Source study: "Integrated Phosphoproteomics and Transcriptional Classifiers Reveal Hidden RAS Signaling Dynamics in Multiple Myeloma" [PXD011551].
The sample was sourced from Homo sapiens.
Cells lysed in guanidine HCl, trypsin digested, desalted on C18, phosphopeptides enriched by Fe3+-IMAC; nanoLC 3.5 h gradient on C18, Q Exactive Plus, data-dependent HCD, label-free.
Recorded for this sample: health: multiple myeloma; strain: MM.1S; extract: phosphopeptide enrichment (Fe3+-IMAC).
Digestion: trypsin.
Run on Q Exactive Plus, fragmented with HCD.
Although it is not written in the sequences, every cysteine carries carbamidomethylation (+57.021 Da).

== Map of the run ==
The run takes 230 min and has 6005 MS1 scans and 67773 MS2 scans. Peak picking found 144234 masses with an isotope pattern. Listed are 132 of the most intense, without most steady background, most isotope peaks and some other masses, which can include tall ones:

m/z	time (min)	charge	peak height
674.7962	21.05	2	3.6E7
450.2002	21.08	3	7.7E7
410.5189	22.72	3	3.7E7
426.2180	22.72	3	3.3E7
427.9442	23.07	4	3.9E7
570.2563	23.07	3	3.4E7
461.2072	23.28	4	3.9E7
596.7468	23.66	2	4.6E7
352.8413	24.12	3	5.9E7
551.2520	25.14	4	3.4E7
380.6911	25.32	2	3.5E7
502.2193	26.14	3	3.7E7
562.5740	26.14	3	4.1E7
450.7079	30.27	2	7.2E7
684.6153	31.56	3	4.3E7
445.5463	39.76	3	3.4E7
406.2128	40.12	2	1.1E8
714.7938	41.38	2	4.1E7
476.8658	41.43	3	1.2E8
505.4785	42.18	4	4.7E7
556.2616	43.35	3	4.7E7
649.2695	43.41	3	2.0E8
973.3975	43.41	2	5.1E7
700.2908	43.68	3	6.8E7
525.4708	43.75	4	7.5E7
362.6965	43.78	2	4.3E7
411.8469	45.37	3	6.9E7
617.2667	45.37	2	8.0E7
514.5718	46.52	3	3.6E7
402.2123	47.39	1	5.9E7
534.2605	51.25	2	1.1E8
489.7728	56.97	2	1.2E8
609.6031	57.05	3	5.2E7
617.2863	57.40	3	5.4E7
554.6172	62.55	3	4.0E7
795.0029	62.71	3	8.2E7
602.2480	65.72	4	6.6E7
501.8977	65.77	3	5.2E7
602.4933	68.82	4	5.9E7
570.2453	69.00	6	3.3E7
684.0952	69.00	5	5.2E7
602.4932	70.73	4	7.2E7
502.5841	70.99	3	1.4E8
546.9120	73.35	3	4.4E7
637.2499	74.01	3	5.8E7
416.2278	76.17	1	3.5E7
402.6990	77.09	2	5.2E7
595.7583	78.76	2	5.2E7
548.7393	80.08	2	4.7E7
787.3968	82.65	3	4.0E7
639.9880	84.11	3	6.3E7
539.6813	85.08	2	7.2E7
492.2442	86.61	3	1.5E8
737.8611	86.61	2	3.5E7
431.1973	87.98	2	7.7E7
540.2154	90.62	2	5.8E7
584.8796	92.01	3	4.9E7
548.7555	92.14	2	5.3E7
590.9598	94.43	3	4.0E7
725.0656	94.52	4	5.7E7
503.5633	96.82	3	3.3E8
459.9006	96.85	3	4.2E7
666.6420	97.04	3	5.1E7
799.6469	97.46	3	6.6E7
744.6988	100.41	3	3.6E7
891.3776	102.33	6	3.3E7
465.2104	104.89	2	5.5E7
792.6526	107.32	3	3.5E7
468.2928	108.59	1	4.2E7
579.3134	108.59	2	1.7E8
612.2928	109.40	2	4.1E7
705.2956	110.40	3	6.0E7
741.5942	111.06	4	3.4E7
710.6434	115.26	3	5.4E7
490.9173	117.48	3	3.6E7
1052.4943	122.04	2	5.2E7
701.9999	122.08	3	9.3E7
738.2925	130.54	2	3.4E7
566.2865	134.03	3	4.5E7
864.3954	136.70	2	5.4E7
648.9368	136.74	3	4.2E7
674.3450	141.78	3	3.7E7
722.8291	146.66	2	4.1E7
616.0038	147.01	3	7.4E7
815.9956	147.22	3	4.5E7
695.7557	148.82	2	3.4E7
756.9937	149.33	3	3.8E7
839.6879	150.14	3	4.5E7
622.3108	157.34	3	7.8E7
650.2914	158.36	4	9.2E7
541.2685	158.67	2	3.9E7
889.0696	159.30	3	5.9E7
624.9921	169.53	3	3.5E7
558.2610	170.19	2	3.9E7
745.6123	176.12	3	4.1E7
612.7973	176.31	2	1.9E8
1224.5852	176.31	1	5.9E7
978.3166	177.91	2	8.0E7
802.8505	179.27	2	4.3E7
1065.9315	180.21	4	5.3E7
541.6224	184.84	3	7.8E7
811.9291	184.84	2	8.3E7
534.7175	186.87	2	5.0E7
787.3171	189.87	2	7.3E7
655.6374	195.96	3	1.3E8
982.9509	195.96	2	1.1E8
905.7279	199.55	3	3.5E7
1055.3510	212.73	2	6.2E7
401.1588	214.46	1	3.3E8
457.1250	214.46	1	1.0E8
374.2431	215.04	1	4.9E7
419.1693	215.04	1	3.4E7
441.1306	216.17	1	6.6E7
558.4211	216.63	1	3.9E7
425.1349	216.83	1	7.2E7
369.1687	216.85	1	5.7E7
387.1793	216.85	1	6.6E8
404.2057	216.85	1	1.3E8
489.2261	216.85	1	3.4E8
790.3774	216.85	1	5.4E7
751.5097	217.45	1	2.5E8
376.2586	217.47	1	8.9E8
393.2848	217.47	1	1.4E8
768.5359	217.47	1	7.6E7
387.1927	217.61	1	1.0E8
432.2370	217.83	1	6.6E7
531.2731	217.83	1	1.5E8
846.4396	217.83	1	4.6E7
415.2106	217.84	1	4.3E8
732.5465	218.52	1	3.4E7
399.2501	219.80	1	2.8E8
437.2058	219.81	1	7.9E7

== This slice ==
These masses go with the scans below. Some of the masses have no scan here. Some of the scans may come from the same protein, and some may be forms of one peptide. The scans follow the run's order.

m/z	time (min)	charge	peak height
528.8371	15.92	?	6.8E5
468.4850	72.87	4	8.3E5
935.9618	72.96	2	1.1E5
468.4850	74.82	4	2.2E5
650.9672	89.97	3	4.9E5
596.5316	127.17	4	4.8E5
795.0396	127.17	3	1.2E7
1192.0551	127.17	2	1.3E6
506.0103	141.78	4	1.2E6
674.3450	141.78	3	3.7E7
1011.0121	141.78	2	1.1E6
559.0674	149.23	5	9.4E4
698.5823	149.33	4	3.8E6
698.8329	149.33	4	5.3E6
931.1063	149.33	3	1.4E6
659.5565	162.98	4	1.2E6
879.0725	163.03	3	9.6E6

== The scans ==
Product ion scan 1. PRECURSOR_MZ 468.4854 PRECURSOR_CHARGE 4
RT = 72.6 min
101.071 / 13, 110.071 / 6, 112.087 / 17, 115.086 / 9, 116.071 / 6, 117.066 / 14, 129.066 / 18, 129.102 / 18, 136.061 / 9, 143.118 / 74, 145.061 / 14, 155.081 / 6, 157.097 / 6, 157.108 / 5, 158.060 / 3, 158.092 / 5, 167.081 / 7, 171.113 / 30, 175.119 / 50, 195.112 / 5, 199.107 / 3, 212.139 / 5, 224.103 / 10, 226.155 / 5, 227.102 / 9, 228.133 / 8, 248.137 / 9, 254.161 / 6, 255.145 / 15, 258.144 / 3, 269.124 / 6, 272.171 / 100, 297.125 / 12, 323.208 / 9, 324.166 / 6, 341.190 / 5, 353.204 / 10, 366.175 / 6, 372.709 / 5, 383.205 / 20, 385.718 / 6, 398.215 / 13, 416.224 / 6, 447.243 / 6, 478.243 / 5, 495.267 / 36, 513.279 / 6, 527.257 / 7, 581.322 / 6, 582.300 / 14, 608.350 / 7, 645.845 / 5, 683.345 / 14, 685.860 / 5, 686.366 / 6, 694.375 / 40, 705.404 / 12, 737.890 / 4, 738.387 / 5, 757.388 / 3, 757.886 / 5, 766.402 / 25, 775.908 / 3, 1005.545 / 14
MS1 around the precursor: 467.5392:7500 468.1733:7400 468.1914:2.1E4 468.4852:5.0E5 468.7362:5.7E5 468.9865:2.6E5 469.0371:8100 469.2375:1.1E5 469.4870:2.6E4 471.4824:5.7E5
Leading candidate: AGLGSPERPPKTSPGS(ph)PR
Chance of being right: 0.98
From: Coiled-coil domain-containing protein 86 (CCDC86, Q9H6F5)
Annotation: {"a(2)": 101.07, "immonium R-NH3": 112.09, "GS-CO internal": 117.07, "b(2)": 129.07, "GL-CO internal": 143.12, "GS internal": 145.06, "PG internal": 155.08, "y(1)-H2O": 157.11, "y(1)-NH3": 158.09, "GL internal": 171.11, "y(1)": 175.12, "PP internal": 195.11, "PE-CO internal": 199.11, "PK internal": 226.16, "PE internal": 227.10, "GLG internal": 228.13, "y(5)-H3PO4^2": 248.14, "y(2)-H2O": 254.16, "y(2)-NH3": 255.15, "LGS internal": 258.14, "y(2)": 272.17, "y(5)^2": 297.13, "PPK internal": 323.21, "y(3)-H3PO4": 341.19, "PER internal": 383.21, "y(4)-H3PO4": 398.22, "y(5)-H3PO4": 495.27, "y(11)-H3PO4^2": 581.32, "y(6)-H3PO4": 582.30, "y(12)-H3PO4^2": 645.85, "y(7)-H3PO4": 683.35, "y(13)-H3PO4^2": 694.38, "PERPPK internal": 705.40, "y(14)-H3PO4^2": 737.89, "y(14)-H3PO4^2 iso1": 738.39, "y(15)-H3PO4^2": 766.40, "y(10)-H3PO4": 1005.55}

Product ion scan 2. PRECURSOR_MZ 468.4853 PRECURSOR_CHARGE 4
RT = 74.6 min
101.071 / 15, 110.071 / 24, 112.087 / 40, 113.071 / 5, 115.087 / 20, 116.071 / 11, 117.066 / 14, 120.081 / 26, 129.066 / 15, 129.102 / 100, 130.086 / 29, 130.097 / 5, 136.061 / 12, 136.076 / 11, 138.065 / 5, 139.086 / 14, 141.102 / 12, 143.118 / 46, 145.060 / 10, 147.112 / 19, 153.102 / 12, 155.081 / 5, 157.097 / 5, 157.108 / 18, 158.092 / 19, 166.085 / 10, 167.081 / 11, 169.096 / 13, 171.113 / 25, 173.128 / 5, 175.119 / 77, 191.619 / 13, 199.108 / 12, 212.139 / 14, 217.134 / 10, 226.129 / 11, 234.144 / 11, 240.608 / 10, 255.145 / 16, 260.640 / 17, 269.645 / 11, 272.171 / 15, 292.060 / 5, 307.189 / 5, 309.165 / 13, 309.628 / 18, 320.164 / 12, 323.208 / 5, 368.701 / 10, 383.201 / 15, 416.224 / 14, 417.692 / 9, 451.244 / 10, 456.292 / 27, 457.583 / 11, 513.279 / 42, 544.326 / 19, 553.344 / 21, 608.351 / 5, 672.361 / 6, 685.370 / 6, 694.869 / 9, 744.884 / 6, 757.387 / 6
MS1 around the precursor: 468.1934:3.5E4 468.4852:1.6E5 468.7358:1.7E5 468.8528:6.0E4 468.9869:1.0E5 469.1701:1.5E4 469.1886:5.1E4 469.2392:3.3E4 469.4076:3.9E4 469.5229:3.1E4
Leading candidate: AGLGSPERPPKTS(ph)PGSPR
Chance of being right: 0.50
Not ruled out: AGLGS(ph)PERPPKTSPGSPR (confidence 0.35); AGLGSPERPPKT(ph)SPGSPR (confidence 0.05)
These differ only in where the modification sits.
From: Coiled-coil domain-containing protein 86 (CCDC86, Q9H6F5)
Annotation under the best match: {"a(2)": 101.07, "immonium R-NH3": 112.09, "b(2)": 129.07, "y(1)-H2O": 157.11, "y(1)-NH3": 158.09, "y(1)": 175.12, "y(2)-NH3": 255.15, "y(2)": 272.17, "PPK internal": 323.21, "PER internal": 383.20, "y(4)": 416.22, "y(5)": 513.28}

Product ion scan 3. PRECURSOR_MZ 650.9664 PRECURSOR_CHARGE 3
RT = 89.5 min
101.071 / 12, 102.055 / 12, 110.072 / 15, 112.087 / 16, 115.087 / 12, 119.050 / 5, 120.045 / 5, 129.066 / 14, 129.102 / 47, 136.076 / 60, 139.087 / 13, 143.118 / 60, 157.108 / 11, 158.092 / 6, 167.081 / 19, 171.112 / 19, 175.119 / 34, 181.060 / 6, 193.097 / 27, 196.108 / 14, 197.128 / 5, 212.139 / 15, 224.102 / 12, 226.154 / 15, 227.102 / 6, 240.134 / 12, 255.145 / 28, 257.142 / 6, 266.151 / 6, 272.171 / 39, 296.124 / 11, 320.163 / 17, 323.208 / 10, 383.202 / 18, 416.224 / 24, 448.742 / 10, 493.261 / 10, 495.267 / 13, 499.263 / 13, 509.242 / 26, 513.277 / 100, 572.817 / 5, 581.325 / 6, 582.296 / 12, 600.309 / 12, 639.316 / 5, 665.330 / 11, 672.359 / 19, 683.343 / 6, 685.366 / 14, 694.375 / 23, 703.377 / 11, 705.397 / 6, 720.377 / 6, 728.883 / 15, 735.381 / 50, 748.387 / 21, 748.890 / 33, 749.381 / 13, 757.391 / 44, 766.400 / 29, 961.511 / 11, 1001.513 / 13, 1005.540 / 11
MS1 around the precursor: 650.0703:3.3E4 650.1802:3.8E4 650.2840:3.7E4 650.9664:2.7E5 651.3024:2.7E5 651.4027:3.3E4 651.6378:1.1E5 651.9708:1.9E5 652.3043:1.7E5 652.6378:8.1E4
Against scan 1, this peptide measures about 79.96 Da heavier. The peaks in common include that scan's b(2), y(1) and y(2).
Leading candidate: AGLGS(ph)PERPPKTS(ph)PGSPR
Chance of being right: 0.60
Not ruled out: AGLGS(ph)PERPPKT(ph)SPGSPR (confidence 0.40)
These differ only in where the modification sits.
From: Coiled-coil domain-containing protein 86 (CCDC86, Q9H6F5)
Annotation under the best match: {"a(2)": 101.07, "immonium E": 102.06, "immonium R-NH3": 112.09, "b(2)": 129.07, "y(1)-H2O": 157.11, "y(1)-NH3": 158.09, "y(1)": 175.12, "y(2)-NH3": 255.15, "y(5)^2": 257.14, "y(2)": 272.17, "PPK internal": 323.21, "PER internal": 383.20, "y(4)": 416.22, "y(5)-H2O": 495.27, "y(5)": 513.28, "y(11)-H3PO4^2": 581.33, "y(6)-H3PO4": 582.30, "y(7)-H3PO4": 683.34, "y(13)-H3PO4^2": 694.38, "y(10)-H3PO4": 1005.54}

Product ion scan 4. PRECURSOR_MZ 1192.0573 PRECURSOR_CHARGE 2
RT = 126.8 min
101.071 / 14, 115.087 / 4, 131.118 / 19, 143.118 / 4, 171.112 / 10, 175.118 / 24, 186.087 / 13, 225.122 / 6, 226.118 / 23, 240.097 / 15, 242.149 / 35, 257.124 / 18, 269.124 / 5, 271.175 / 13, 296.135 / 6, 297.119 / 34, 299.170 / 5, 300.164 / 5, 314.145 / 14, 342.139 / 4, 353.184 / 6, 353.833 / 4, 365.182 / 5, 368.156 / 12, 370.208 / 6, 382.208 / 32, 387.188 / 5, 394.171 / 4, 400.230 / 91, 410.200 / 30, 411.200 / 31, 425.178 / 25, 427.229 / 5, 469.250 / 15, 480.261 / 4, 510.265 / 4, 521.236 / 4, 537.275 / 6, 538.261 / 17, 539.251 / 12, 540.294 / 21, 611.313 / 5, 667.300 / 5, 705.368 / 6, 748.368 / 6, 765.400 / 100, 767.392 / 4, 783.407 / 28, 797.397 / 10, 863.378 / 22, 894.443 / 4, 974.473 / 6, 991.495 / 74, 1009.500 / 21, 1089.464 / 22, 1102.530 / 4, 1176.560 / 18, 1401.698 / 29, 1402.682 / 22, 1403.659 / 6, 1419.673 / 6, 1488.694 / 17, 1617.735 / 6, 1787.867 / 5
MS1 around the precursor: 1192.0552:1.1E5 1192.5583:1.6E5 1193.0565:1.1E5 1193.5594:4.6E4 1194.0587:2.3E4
Leading candidate: LQQGAGLESPQGQPEPGAAS(ph)PQR
Chance of being right: 0.99
From: Coiled-coil domain-containing protein 86 (CCDC86, Q9H6F5)
Annotation: {"immonium Q": 101.07, "GL-CO internal": 143.12, "GL internal": 171.11, "y(1)": 175.12, "QG internal": 186.09, "b(2)-NH3": 225.12, "PQ internal": 226.12, "b(2)": 242.15, "QQ internal": 257.12, "GAGL internal": 299.17, "QQG internal": 314.15, "b(3)-NH3": 353.18, "b(3)": 370.21, "GLES internal": 387.19, "y(3)": 400.23, "b(4)-NH3": 410.20, "PQGQ internal": 411.20, "b(4)": 427.23, "y(4)-H3PO4": 469.25, "b(6)-H2O": 537.28, "b(6)-NH3": 538.26, "y(8)-H3PO4": 765.40, "y(8)": 863.38, "y(9)-H3PO4": 894.44, "y(10)-H3PO4": 991.50, "y(10)": 1089.46, "y(18)-H3PO4": 1787.87}

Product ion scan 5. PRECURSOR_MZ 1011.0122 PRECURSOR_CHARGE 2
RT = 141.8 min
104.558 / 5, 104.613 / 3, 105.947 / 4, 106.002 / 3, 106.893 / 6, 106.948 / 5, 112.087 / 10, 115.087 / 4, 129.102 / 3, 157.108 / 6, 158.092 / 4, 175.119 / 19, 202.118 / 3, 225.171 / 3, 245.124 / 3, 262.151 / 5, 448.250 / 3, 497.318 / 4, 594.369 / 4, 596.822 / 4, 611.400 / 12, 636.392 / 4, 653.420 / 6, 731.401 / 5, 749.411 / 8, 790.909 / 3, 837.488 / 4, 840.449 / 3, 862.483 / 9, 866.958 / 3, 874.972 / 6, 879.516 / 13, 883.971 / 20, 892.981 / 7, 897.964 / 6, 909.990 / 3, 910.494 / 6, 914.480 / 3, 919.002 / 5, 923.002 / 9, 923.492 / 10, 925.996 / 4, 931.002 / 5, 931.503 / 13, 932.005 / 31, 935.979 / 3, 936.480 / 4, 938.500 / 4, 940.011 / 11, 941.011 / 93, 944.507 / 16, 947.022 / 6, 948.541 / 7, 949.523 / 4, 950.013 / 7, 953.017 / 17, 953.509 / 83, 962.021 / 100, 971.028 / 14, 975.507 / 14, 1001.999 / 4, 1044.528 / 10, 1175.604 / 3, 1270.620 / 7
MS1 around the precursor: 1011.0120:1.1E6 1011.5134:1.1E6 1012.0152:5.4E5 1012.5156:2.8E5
Leading candidate: RLGGLRPES(ph)PESLTSVSR
Chance of being right: 0.85
Not ruled out: RLGGLRPESPES(ph)LTSVSR (confidence 0.05); RLGGLRPESPESLT(ph)SVSR (confidence 0.05)
These differ only in where the modification sits.
From: Coiled-coil domain-containing protein 86 (CCDC86, Q9H6F5)
Annotation under the best match: {"immonium R-NH3": 112.09, "y(1)-H2O": 157.11, "y(1)-NH3": 158.09, "y(1)": 175.12, "y(2)-NH3": 245.12, "y(2)": 262.15, "y(4)": 448.25, "b(5)": 497.32, "b(6)-NH3": 636.39, "b(6)": 653.42, "y(7)-H2O": 731.40, "y(7)": 749.41, "b(8)-NH3": 862.48, "b(17)-H3PO4^2": 874.97, "b(8)": 879.52, "y(17)-H3PO4^2": 883.97, "b(9)-H3PO4": 948.54, "precursor-H3PO4^2": 962.02, "y(9)": 975.51, "precursor-H2O^2": 1002.00, "y(10)-H3PO4": 1044.53, "y(12)-H3PO4": 1270.62}

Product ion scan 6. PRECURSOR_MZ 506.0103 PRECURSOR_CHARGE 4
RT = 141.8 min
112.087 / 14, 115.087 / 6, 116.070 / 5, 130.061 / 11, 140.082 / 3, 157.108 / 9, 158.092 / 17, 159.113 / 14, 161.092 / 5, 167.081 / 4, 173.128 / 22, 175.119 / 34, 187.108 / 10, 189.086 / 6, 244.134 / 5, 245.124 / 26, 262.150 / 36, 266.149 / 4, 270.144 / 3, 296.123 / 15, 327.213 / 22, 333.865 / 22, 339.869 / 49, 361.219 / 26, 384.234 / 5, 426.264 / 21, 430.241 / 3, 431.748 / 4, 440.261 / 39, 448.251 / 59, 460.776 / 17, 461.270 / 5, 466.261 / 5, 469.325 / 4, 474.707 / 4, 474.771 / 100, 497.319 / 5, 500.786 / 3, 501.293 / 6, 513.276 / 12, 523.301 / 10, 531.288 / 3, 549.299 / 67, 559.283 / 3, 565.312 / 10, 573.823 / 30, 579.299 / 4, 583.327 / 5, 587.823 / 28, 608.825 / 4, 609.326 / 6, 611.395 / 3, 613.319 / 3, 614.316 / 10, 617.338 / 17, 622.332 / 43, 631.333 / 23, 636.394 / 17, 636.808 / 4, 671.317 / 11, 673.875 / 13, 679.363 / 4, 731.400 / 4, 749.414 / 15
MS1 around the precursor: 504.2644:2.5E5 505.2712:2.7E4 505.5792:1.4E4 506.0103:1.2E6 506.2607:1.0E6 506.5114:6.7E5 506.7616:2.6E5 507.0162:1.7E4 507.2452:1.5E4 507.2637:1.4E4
The same neutral mass as scan 5, at another charge and at about the same time. The peaks in common include that scan's b(5), y(1), y(2), y(4) and y(7).
Leading candidate: RLGGLRPES(ph)PESLTSVSR
Chance of being right: 0.99
From: Coiled-coil domain-containing protein 86 (CCDC86, Q9H6F5)
Annotation: {"immonium R-NH3": 112.09, "y(1)-H2O": 157.11, "y(1)-NH3": 158.09, "SV-CO internal": 159.11, "TS-CO internal": 161.09, "y(1)": 175.12, "SV internal": 187.11, "TS internal": 189.09, "y(2)-NH3": 245.12, "y(2)": 262.15, "y(5)-H2O^2": 266.15, "b(3)": 327.21, "y(3)": 361.22, "b(4)": 384.23, "y(4)-H2O": 430.24, "b(8)-NH3^2": 431.75, "b(8)^2": 440.26, "y(4)": 448.25, "a(5)": 469.33, "b(9)-H3PO4^2": 474.77, "b(5)": 497.32, "b(10)-H3PO4^2": 523.30, "y(5)-H2O": 531.29, "y(5)": 549.30, "b(11)-H3PO4^2": 587.82, "b(12)-H3PO4^2": 631.33, "b(6)-NH3": 636.39, "b(11)^2": 636.81, "b(12)-H2O^2": 671.32, "y(7)-H2O": 731.40, "y(7)": 749.41}

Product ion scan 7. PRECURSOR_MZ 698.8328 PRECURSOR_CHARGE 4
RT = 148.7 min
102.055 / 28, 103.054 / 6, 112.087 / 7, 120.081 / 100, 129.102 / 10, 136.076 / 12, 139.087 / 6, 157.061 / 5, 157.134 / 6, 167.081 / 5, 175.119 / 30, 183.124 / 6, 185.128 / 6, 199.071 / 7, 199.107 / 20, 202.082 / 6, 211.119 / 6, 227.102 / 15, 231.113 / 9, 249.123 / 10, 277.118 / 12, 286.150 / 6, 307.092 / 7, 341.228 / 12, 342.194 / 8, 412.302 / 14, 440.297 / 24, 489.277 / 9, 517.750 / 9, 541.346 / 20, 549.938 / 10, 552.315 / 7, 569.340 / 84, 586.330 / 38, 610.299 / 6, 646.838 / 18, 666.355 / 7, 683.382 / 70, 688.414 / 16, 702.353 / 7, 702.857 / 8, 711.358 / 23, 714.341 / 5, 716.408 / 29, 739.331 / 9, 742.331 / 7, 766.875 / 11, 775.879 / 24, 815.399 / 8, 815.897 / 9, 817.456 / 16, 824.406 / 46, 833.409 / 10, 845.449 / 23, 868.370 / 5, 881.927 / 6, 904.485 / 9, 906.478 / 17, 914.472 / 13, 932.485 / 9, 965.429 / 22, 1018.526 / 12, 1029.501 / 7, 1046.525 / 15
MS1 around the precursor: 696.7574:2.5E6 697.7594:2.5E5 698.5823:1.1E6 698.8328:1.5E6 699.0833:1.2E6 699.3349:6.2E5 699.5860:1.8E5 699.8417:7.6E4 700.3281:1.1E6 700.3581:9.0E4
Leading candidate: RALVEFESNPEETREPGS(ph)PPSVQR via the M+1 peak
Chance of being right: 0.98
From: Coiled-coil domain-containing protein 86 (CCDC86, Q9H6F5)
Annotation: {"immonium E": 102.06, "immonium R-NH3": 112.09, "immonium F": 120.08, "AL-CO internal": 157.13, "y(1)": 175.12, "AL internal": 185.13, "PE-CO internal": 199.11, "SN internal": 202.08, "b(2)-NH3": 211.12, "PE internal": 227.10, "EF-CO internal": 249.12, "EF internal": 277.12, "y(2)-NH3": 286.15, "b(3)": 341.23, "y(6)^2": 342.19, "a(4)": 412.30, "b(4)": 440.30, "y(4)": 489.28, "a(5)": 541.35, "b(5)-NH3": 552.32, "b(5)": 569.34, "y(5)": 586.33, "y(12)-H3PO4^2": 646.84, "y(6)-NH3": 666.36, "y(6)": 683.38, "a(6)": 688.41, "y(13)-H3PO4^2": 711.36, "b(6)": 716.41, "PEETRE internal": 742.33, "y(14)-H3PO4^2": 775.88, "a(7)": 817.46, "y(15)-H3PO4^2": 824.41, "b(7)": 845.45, "a(8)": 904.49, "y(9)-H3PO4": 906.48, "b(8)-H2O": 914.47, "b(8)": 932.49, "a(9)": 1018.53, "b(9)-NH3": 1029.50, "b(9)": 1046.53}

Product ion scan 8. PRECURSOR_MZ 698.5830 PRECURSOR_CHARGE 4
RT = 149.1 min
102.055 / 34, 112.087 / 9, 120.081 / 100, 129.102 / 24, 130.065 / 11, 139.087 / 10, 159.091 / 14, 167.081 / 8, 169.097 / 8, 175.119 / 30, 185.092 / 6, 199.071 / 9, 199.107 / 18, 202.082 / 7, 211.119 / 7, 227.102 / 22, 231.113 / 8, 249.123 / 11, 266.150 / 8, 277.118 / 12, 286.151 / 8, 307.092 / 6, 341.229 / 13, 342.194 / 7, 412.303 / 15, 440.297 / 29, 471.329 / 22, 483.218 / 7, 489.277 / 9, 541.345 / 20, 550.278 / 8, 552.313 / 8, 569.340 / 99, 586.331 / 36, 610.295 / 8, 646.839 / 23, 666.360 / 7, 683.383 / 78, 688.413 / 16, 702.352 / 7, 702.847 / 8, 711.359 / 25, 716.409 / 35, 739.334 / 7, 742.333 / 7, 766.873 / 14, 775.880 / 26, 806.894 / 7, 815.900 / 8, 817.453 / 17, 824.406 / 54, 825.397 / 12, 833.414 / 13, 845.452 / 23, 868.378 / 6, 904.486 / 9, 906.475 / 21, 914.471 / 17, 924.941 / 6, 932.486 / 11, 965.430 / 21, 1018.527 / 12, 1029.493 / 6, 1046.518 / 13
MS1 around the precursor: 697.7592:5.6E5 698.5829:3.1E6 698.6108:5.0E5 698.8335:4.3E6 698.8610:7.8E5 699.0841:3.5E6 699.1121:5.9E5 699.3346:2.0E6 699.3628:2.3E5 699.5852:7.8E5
Leading candidate: RALVEFESNPEETREPGS(ph)PPSVQR
Chance of being right: 0.98
From: Coiled-coil domain-containing protein 86 (CCDC86, Q9H6F5)
Annotation: {"immonium E": 102.06, "immonium R-NH3": 112.09, "immonium F": 120.08, "PS-H2O internal": 167.08, "y(1)": 175.12, "PS internal": 185.09, "PE-CO internal": 199.11, "SN internal": 202.08, "b(2)-NH3": 211.12, "PE internal": 227.10, "EF-CO internal": 249.12, "EF internal": 277.12, "y(2)-NH3": 286.15, "b(3)": 341.23, "y(6)^2": 342.19, "a(4)": 412.30, "b(4)": 440.30, "y(4)": 489.28, "a(5)": 541.35, "b(5)-NH3": 552.31, "b(5)": 569.34, "y(5)": 586.33, "y(12)-H3PO4^2": 646.84, "y(6)-NH3": 666.36, "y(6)": 683.38, "a(6)": 688.41, "y(13)-H3PO4^2": 711.36, "b(6)": 716.41, "PEETRE internal": 742.33, "y(14)-H3PO4^2": 775.88, "a(7)": 817.45, "y(15)-H3PO4^2": 824.41, "b(7)": 845.45, "a(8)": 904.49, "y(9)-H3PO4": 906.48, "b(8)-H2O": 914.47, "y(17)-H3PO4^2": 924.94, "b(8)": 932.49, "a(9)": 1018.53, "b(9)-NH3": 1029.49, "b(9)": 1046.52}

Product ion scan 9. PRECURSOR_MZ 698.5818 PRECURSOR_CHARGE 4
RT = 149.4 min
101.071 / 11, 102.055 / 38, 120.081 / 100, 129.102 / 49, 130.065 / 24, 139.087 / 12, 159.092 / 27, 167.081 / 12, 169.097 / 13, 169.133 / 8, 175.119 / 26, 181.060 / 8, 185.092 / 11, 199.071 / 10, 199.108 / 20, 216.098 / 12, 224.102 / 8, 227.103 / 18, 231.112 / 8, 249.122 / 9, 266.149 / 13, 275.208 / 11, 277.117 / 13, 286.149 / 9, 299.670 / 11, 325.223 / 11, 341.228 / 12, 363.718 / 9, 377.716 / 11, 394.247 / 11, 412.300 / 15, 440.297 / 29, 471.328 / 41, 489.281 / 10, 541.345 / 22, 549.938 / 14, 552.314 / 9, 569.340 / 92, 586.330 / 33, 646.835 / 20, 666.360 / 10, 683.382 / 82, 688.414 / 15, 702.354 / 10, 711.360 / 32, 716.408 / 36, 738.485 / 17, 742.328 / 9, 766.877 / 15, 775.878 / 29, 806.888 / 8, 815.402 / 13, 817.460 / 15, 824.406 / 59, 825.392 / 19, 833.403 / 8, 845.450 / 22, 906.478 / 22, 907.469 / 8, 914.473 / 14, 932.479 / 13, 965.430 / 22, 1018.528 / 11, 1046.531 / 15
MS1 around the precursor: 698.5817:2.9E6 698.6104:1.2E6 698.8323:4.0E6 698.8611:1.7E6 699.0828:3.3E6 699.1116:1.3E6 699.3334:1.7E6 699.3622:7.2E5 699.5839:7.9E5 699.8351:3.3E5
Same precursor as scan 8 and at about the same time. Shared peaks include scan 8's b(6), b(7), b(8), b(9), y(1), y(4), y(5) and y(6).
Leading candidate: RALVEFESNPEETREPGS(ph)PPSVQR
Chance of being right: 0.98
From: Coiled-coil domain-containing protein 86 (CCDC86, Q9H6F5)
Annotation: {"immonium Q": 101.07, "immonium E": 102.06, "immonium F": 120.08, "PS-H2O internal": 167.08, "y(1)": 175.12, "PS internal": 185.09, "PE-CO internal": 199.11, "PE internal": 227.10, "EF-CO internal": 249.12, "EF internal": 277.12, "y(2)-NH3": 286.15, "b(3)": 341.23, "a(4)": 412.30, "b(4)": 440.30, "y(4)": 489.28, "a(5)": 541.35, "b(5)-NH3": 552.31, "b(5)": 569.34, "y(5)": 586.33, "y(12)-H3PO4^2": 646.84, "y(6)-NH3": 666.36, "y(6)": 683.38, "a(6)": 688.41, "y(13)-H3PO4^2": 711.36, "b(6)": 716.41, "y(14)-H3PO4^2": 775.88, "a(7)": 817.46, "y(15)-H3PO4^2": 824.41, "b(7)": 845.45, "y(9)-H3PO4": 906.48, "b(8)-H2O": 914.47, "b(8)": 932.48, "a(9)": 1018.53, "b(9)": 1046.53}

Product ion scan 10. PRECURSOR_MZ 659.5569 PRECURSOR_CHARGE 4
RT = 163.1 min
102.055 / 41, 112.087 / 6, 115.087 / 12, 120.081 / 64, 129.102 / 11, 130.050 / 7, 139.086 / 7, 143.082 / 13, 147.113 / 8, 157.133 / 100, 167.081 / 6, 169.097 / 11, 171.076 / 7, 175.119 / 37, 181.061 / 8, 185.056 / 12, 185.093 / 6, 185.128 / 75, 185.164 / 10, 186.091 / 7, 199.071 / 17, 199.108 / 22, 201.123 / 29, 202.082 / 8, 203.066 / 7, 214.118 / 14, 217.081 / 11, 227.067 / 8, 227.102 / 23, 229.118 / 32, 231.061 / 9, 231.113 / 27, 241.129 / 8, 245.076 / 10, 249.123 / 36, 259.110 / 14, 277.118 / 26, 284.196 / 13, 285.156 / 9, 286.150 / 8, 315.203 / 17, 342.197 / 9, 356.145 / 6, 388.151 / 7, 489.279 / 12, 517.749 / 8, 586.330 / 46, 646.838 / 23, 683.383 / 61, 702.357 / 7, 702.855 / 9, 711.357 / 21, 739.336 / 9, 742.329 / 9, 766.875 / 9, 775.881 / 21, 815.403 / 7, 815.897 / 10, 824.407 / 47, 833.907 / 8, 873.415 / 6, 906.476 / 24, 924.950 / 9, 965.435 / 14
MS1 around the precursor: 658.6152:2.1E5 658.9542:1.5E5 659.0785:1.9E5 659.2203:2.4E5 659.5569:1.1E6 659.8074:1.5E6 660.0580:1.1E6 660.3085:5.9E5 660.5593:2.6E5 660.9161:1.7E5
Relative to scan 9, the neutral mass is about 156.10 Da lighter. Shared peaks include that scan's y(1), y(4), y(5) and y(6). Moved by the same mass: scan 9's b(3) to 185.13 (b(2) here), b(4) to 284.20 (b(3) here).
Leading candidate: ALVEFESNPEETREPGS(ph)PPSVQR
Chance of being right: 0.98
From: Coiled-coil domain-containing protein 86 (CCDC86, Q9H6F5)
Annotation: {"immonium E": 102.06, "immonium R-NH3": 112.09, "immonium F": 120.08, "a(2)": 157.13, "PS-H2O internal": 167.08, "y(1)": 175.12, "PS internal": 185.09, "b(2)": 185.13, "ES-H2O internal": 199.07, "PE-CO internal": 199.11, "VE-CO internal": 201.12, "SN internal": 202.08, "ES internal": 217.08, "PE internal": 227.10, "VE internal": 229.12, "EF-CO internal": 249.12, "EF-H2O internal": 259.11, "EF internal": 277.12, "b(3)": 284.20, "y(5)-NH3^2": 285.16, "y(2)-NH3": 286.15, "y(6)^2": 342.20, "PEE internal": 356.15, "y(4)": 489.28, "y(5)": 586.33, "y(12)-H3PO4^2": 646.84, "y(6)": 683.38, "y(13)-H3PO4^2": 711.36, "y(14)-H3PO4^2": 775.88, "y(15)-H3PO4^2": 824.41, "y(9)-H3PO4": 906.48, "y(17)-H3PO4^2": 924.95}

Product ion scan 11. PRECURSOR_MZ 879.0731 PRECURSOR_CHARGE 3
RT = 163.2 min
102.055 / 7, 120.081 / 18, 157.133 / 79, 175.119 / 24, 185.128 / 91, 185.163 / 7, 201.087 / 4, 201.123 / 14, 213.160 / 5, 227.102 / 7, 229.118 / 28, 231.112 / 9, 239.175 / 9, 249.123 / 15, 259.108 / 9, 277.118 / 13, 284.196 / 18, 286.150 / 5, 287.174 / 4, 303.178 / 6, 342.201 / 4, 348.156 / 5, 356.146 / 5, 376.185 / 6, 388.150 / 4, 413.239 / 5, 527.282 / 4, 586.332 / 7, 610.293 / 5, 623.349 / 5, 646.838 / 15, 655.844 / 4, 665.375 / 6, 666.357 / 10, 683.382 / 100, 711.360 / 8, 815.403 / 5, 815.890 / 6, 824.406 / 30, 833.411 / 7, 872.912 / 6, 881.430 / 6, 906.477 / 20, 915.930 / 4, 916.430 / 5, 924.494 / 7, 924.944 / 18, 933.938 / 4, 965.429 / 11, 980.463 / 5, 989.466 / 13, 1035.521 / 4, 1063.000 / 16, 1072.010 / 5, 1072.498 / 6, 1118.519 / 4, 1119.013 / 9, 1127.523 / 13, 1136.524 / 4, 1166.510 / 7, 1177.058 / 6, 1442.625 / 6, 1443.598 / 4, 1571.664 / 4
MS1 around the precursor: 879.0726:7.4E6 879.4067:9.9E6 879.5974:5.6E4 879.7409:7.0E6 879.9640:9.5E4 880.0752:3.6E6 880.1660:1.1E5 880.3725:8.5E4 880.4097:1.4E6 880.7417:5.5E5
The same neutral mass as scan 10, in a different charge state and at about the same time. Recurring here: that scan's b(2), b(3), y(1), y(5) and y(6).
Leading candidate: ALVEFESNPEETREPGS(ph)PPSVQR
Chance of being right: 0.90
Not ruled out: ALVEFESNPEET(ph)REPGSPPSVQR (confidence 0.10)
These differ only in where the modification sits.
From: Coiled-coil domain-containing protein 86 (CCDC86, Q9H6F5)
Annotation under the best match: {"immonium E": 102.06, "immonium F": 120.08, "a(2)": 157.13, "y(1)": 175.12, "b(2)": 185.13, "LV-CO internal": 185.16, "VE-CO internal": 201.12, "LV internal": 213.16, "PE internal": 227.10, "VE internal": 229.12, "EF-CO internal": 249.12, "EF-H2O internal": 259.11, "EF internal": 277.12, "b(3)": 284.20, "y(2)-NH3": 286.15, "y(2)": 303.18, "LVE internal": 342.20, "PEE internal": 356.15, "VEF internal": 376.19, "b(4)": 413.24, "y(5)": 586.33, "y(12)-H3PO4^2": 646.84, "y(6)-H2O": 665.38, "y(6)-NH3": 666.36, "y(6)": 683.38, "y(13)-H3PO4^2": 711.36, "y(15)-H3PO4^2": 824.41, "y(16)-H3PO4^2": 881.43, "y(9)-H3PO4": 906.48, "y(17)-H3PO4^2": 924.94, "y(17)-NH3^2": 965.43, "y(18)-H3PO4^2": 989.47, "y(10)-H3PO4": 1035.52, "y(19)-H3PO4^2": 1063.00, "y(20)-H3PO4^2": 1127.52, "y(21)-H3PO4^2": 1177.06}

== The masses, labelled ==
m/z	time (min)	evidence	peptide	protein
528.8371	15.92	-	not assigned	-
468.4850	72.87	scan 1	AGLGSPERPPKTSPGS(ph)PR	CCDC86
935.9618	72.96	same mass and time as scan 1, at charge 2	AGLGSPERPPKTSPGS(ph)PR	CCDC86
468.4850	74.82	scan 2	AGLGSPERPPKTS(ph)PGSPR (site uncertain)	CCDC86
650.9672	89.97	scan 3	AGLGS(ph)PERPPKTS(ph)PGSPR (site uncertain)	CCDC86
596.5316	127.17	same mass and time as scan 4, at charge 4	LQQGAGLESPQGQPEPGAAS(ph)PQR	CCDC86
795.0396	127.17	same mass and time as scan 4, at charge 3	LQQGAGLESPQGQPEPGAAS(ph)PQR	CCDC86
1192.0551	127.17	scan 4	LQQGAGLESPQGQPEPGAAS(ph)PQR	CCDC86
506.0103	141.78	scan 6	RLGGLRPES(ph)PESLTSVSR	CCDC86
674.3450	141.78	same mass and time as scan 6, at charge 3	RLGGLRPES(ph)PESLTSVSR	CCDC86
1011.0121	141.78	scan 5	RLGGLRPES(ph)PESLTSVSR (site uncertain)	CCDC86
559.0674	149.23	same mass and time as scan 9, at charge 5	RALVEFESNPEETREPGS(ph)PPSVQR	CCDC86
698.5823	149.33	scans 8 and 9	RALVEFESNPEETREPGS(ph)PPSVQR	CCDC86
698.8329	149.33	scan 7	RALVEFESNPEETREPGS(ph)PPSVQR via the M+1 peak	CCDC86
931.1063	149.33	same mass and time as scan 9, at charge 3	RALVEFESNPEETREPGS(ph)PPSVQR	CCDC86
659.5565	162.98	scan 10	ALVEFESNPEETREPGS(ph)PPSVQR	CCDC86
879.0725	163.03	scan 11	ALVEFESNPEETREPGS(ph)PPSVQR (site uncertain)	CCDC86

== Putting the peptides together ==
- Scans 1, 2, 3, 4, 5, 6, 7, 8, 9, 10 and 11: 5 peptides of Coiled-coil domain-containing protein 86 (CCDC86, Q9H6F5). These scans cover residues 10-27 and 30-94 of its 360 residues.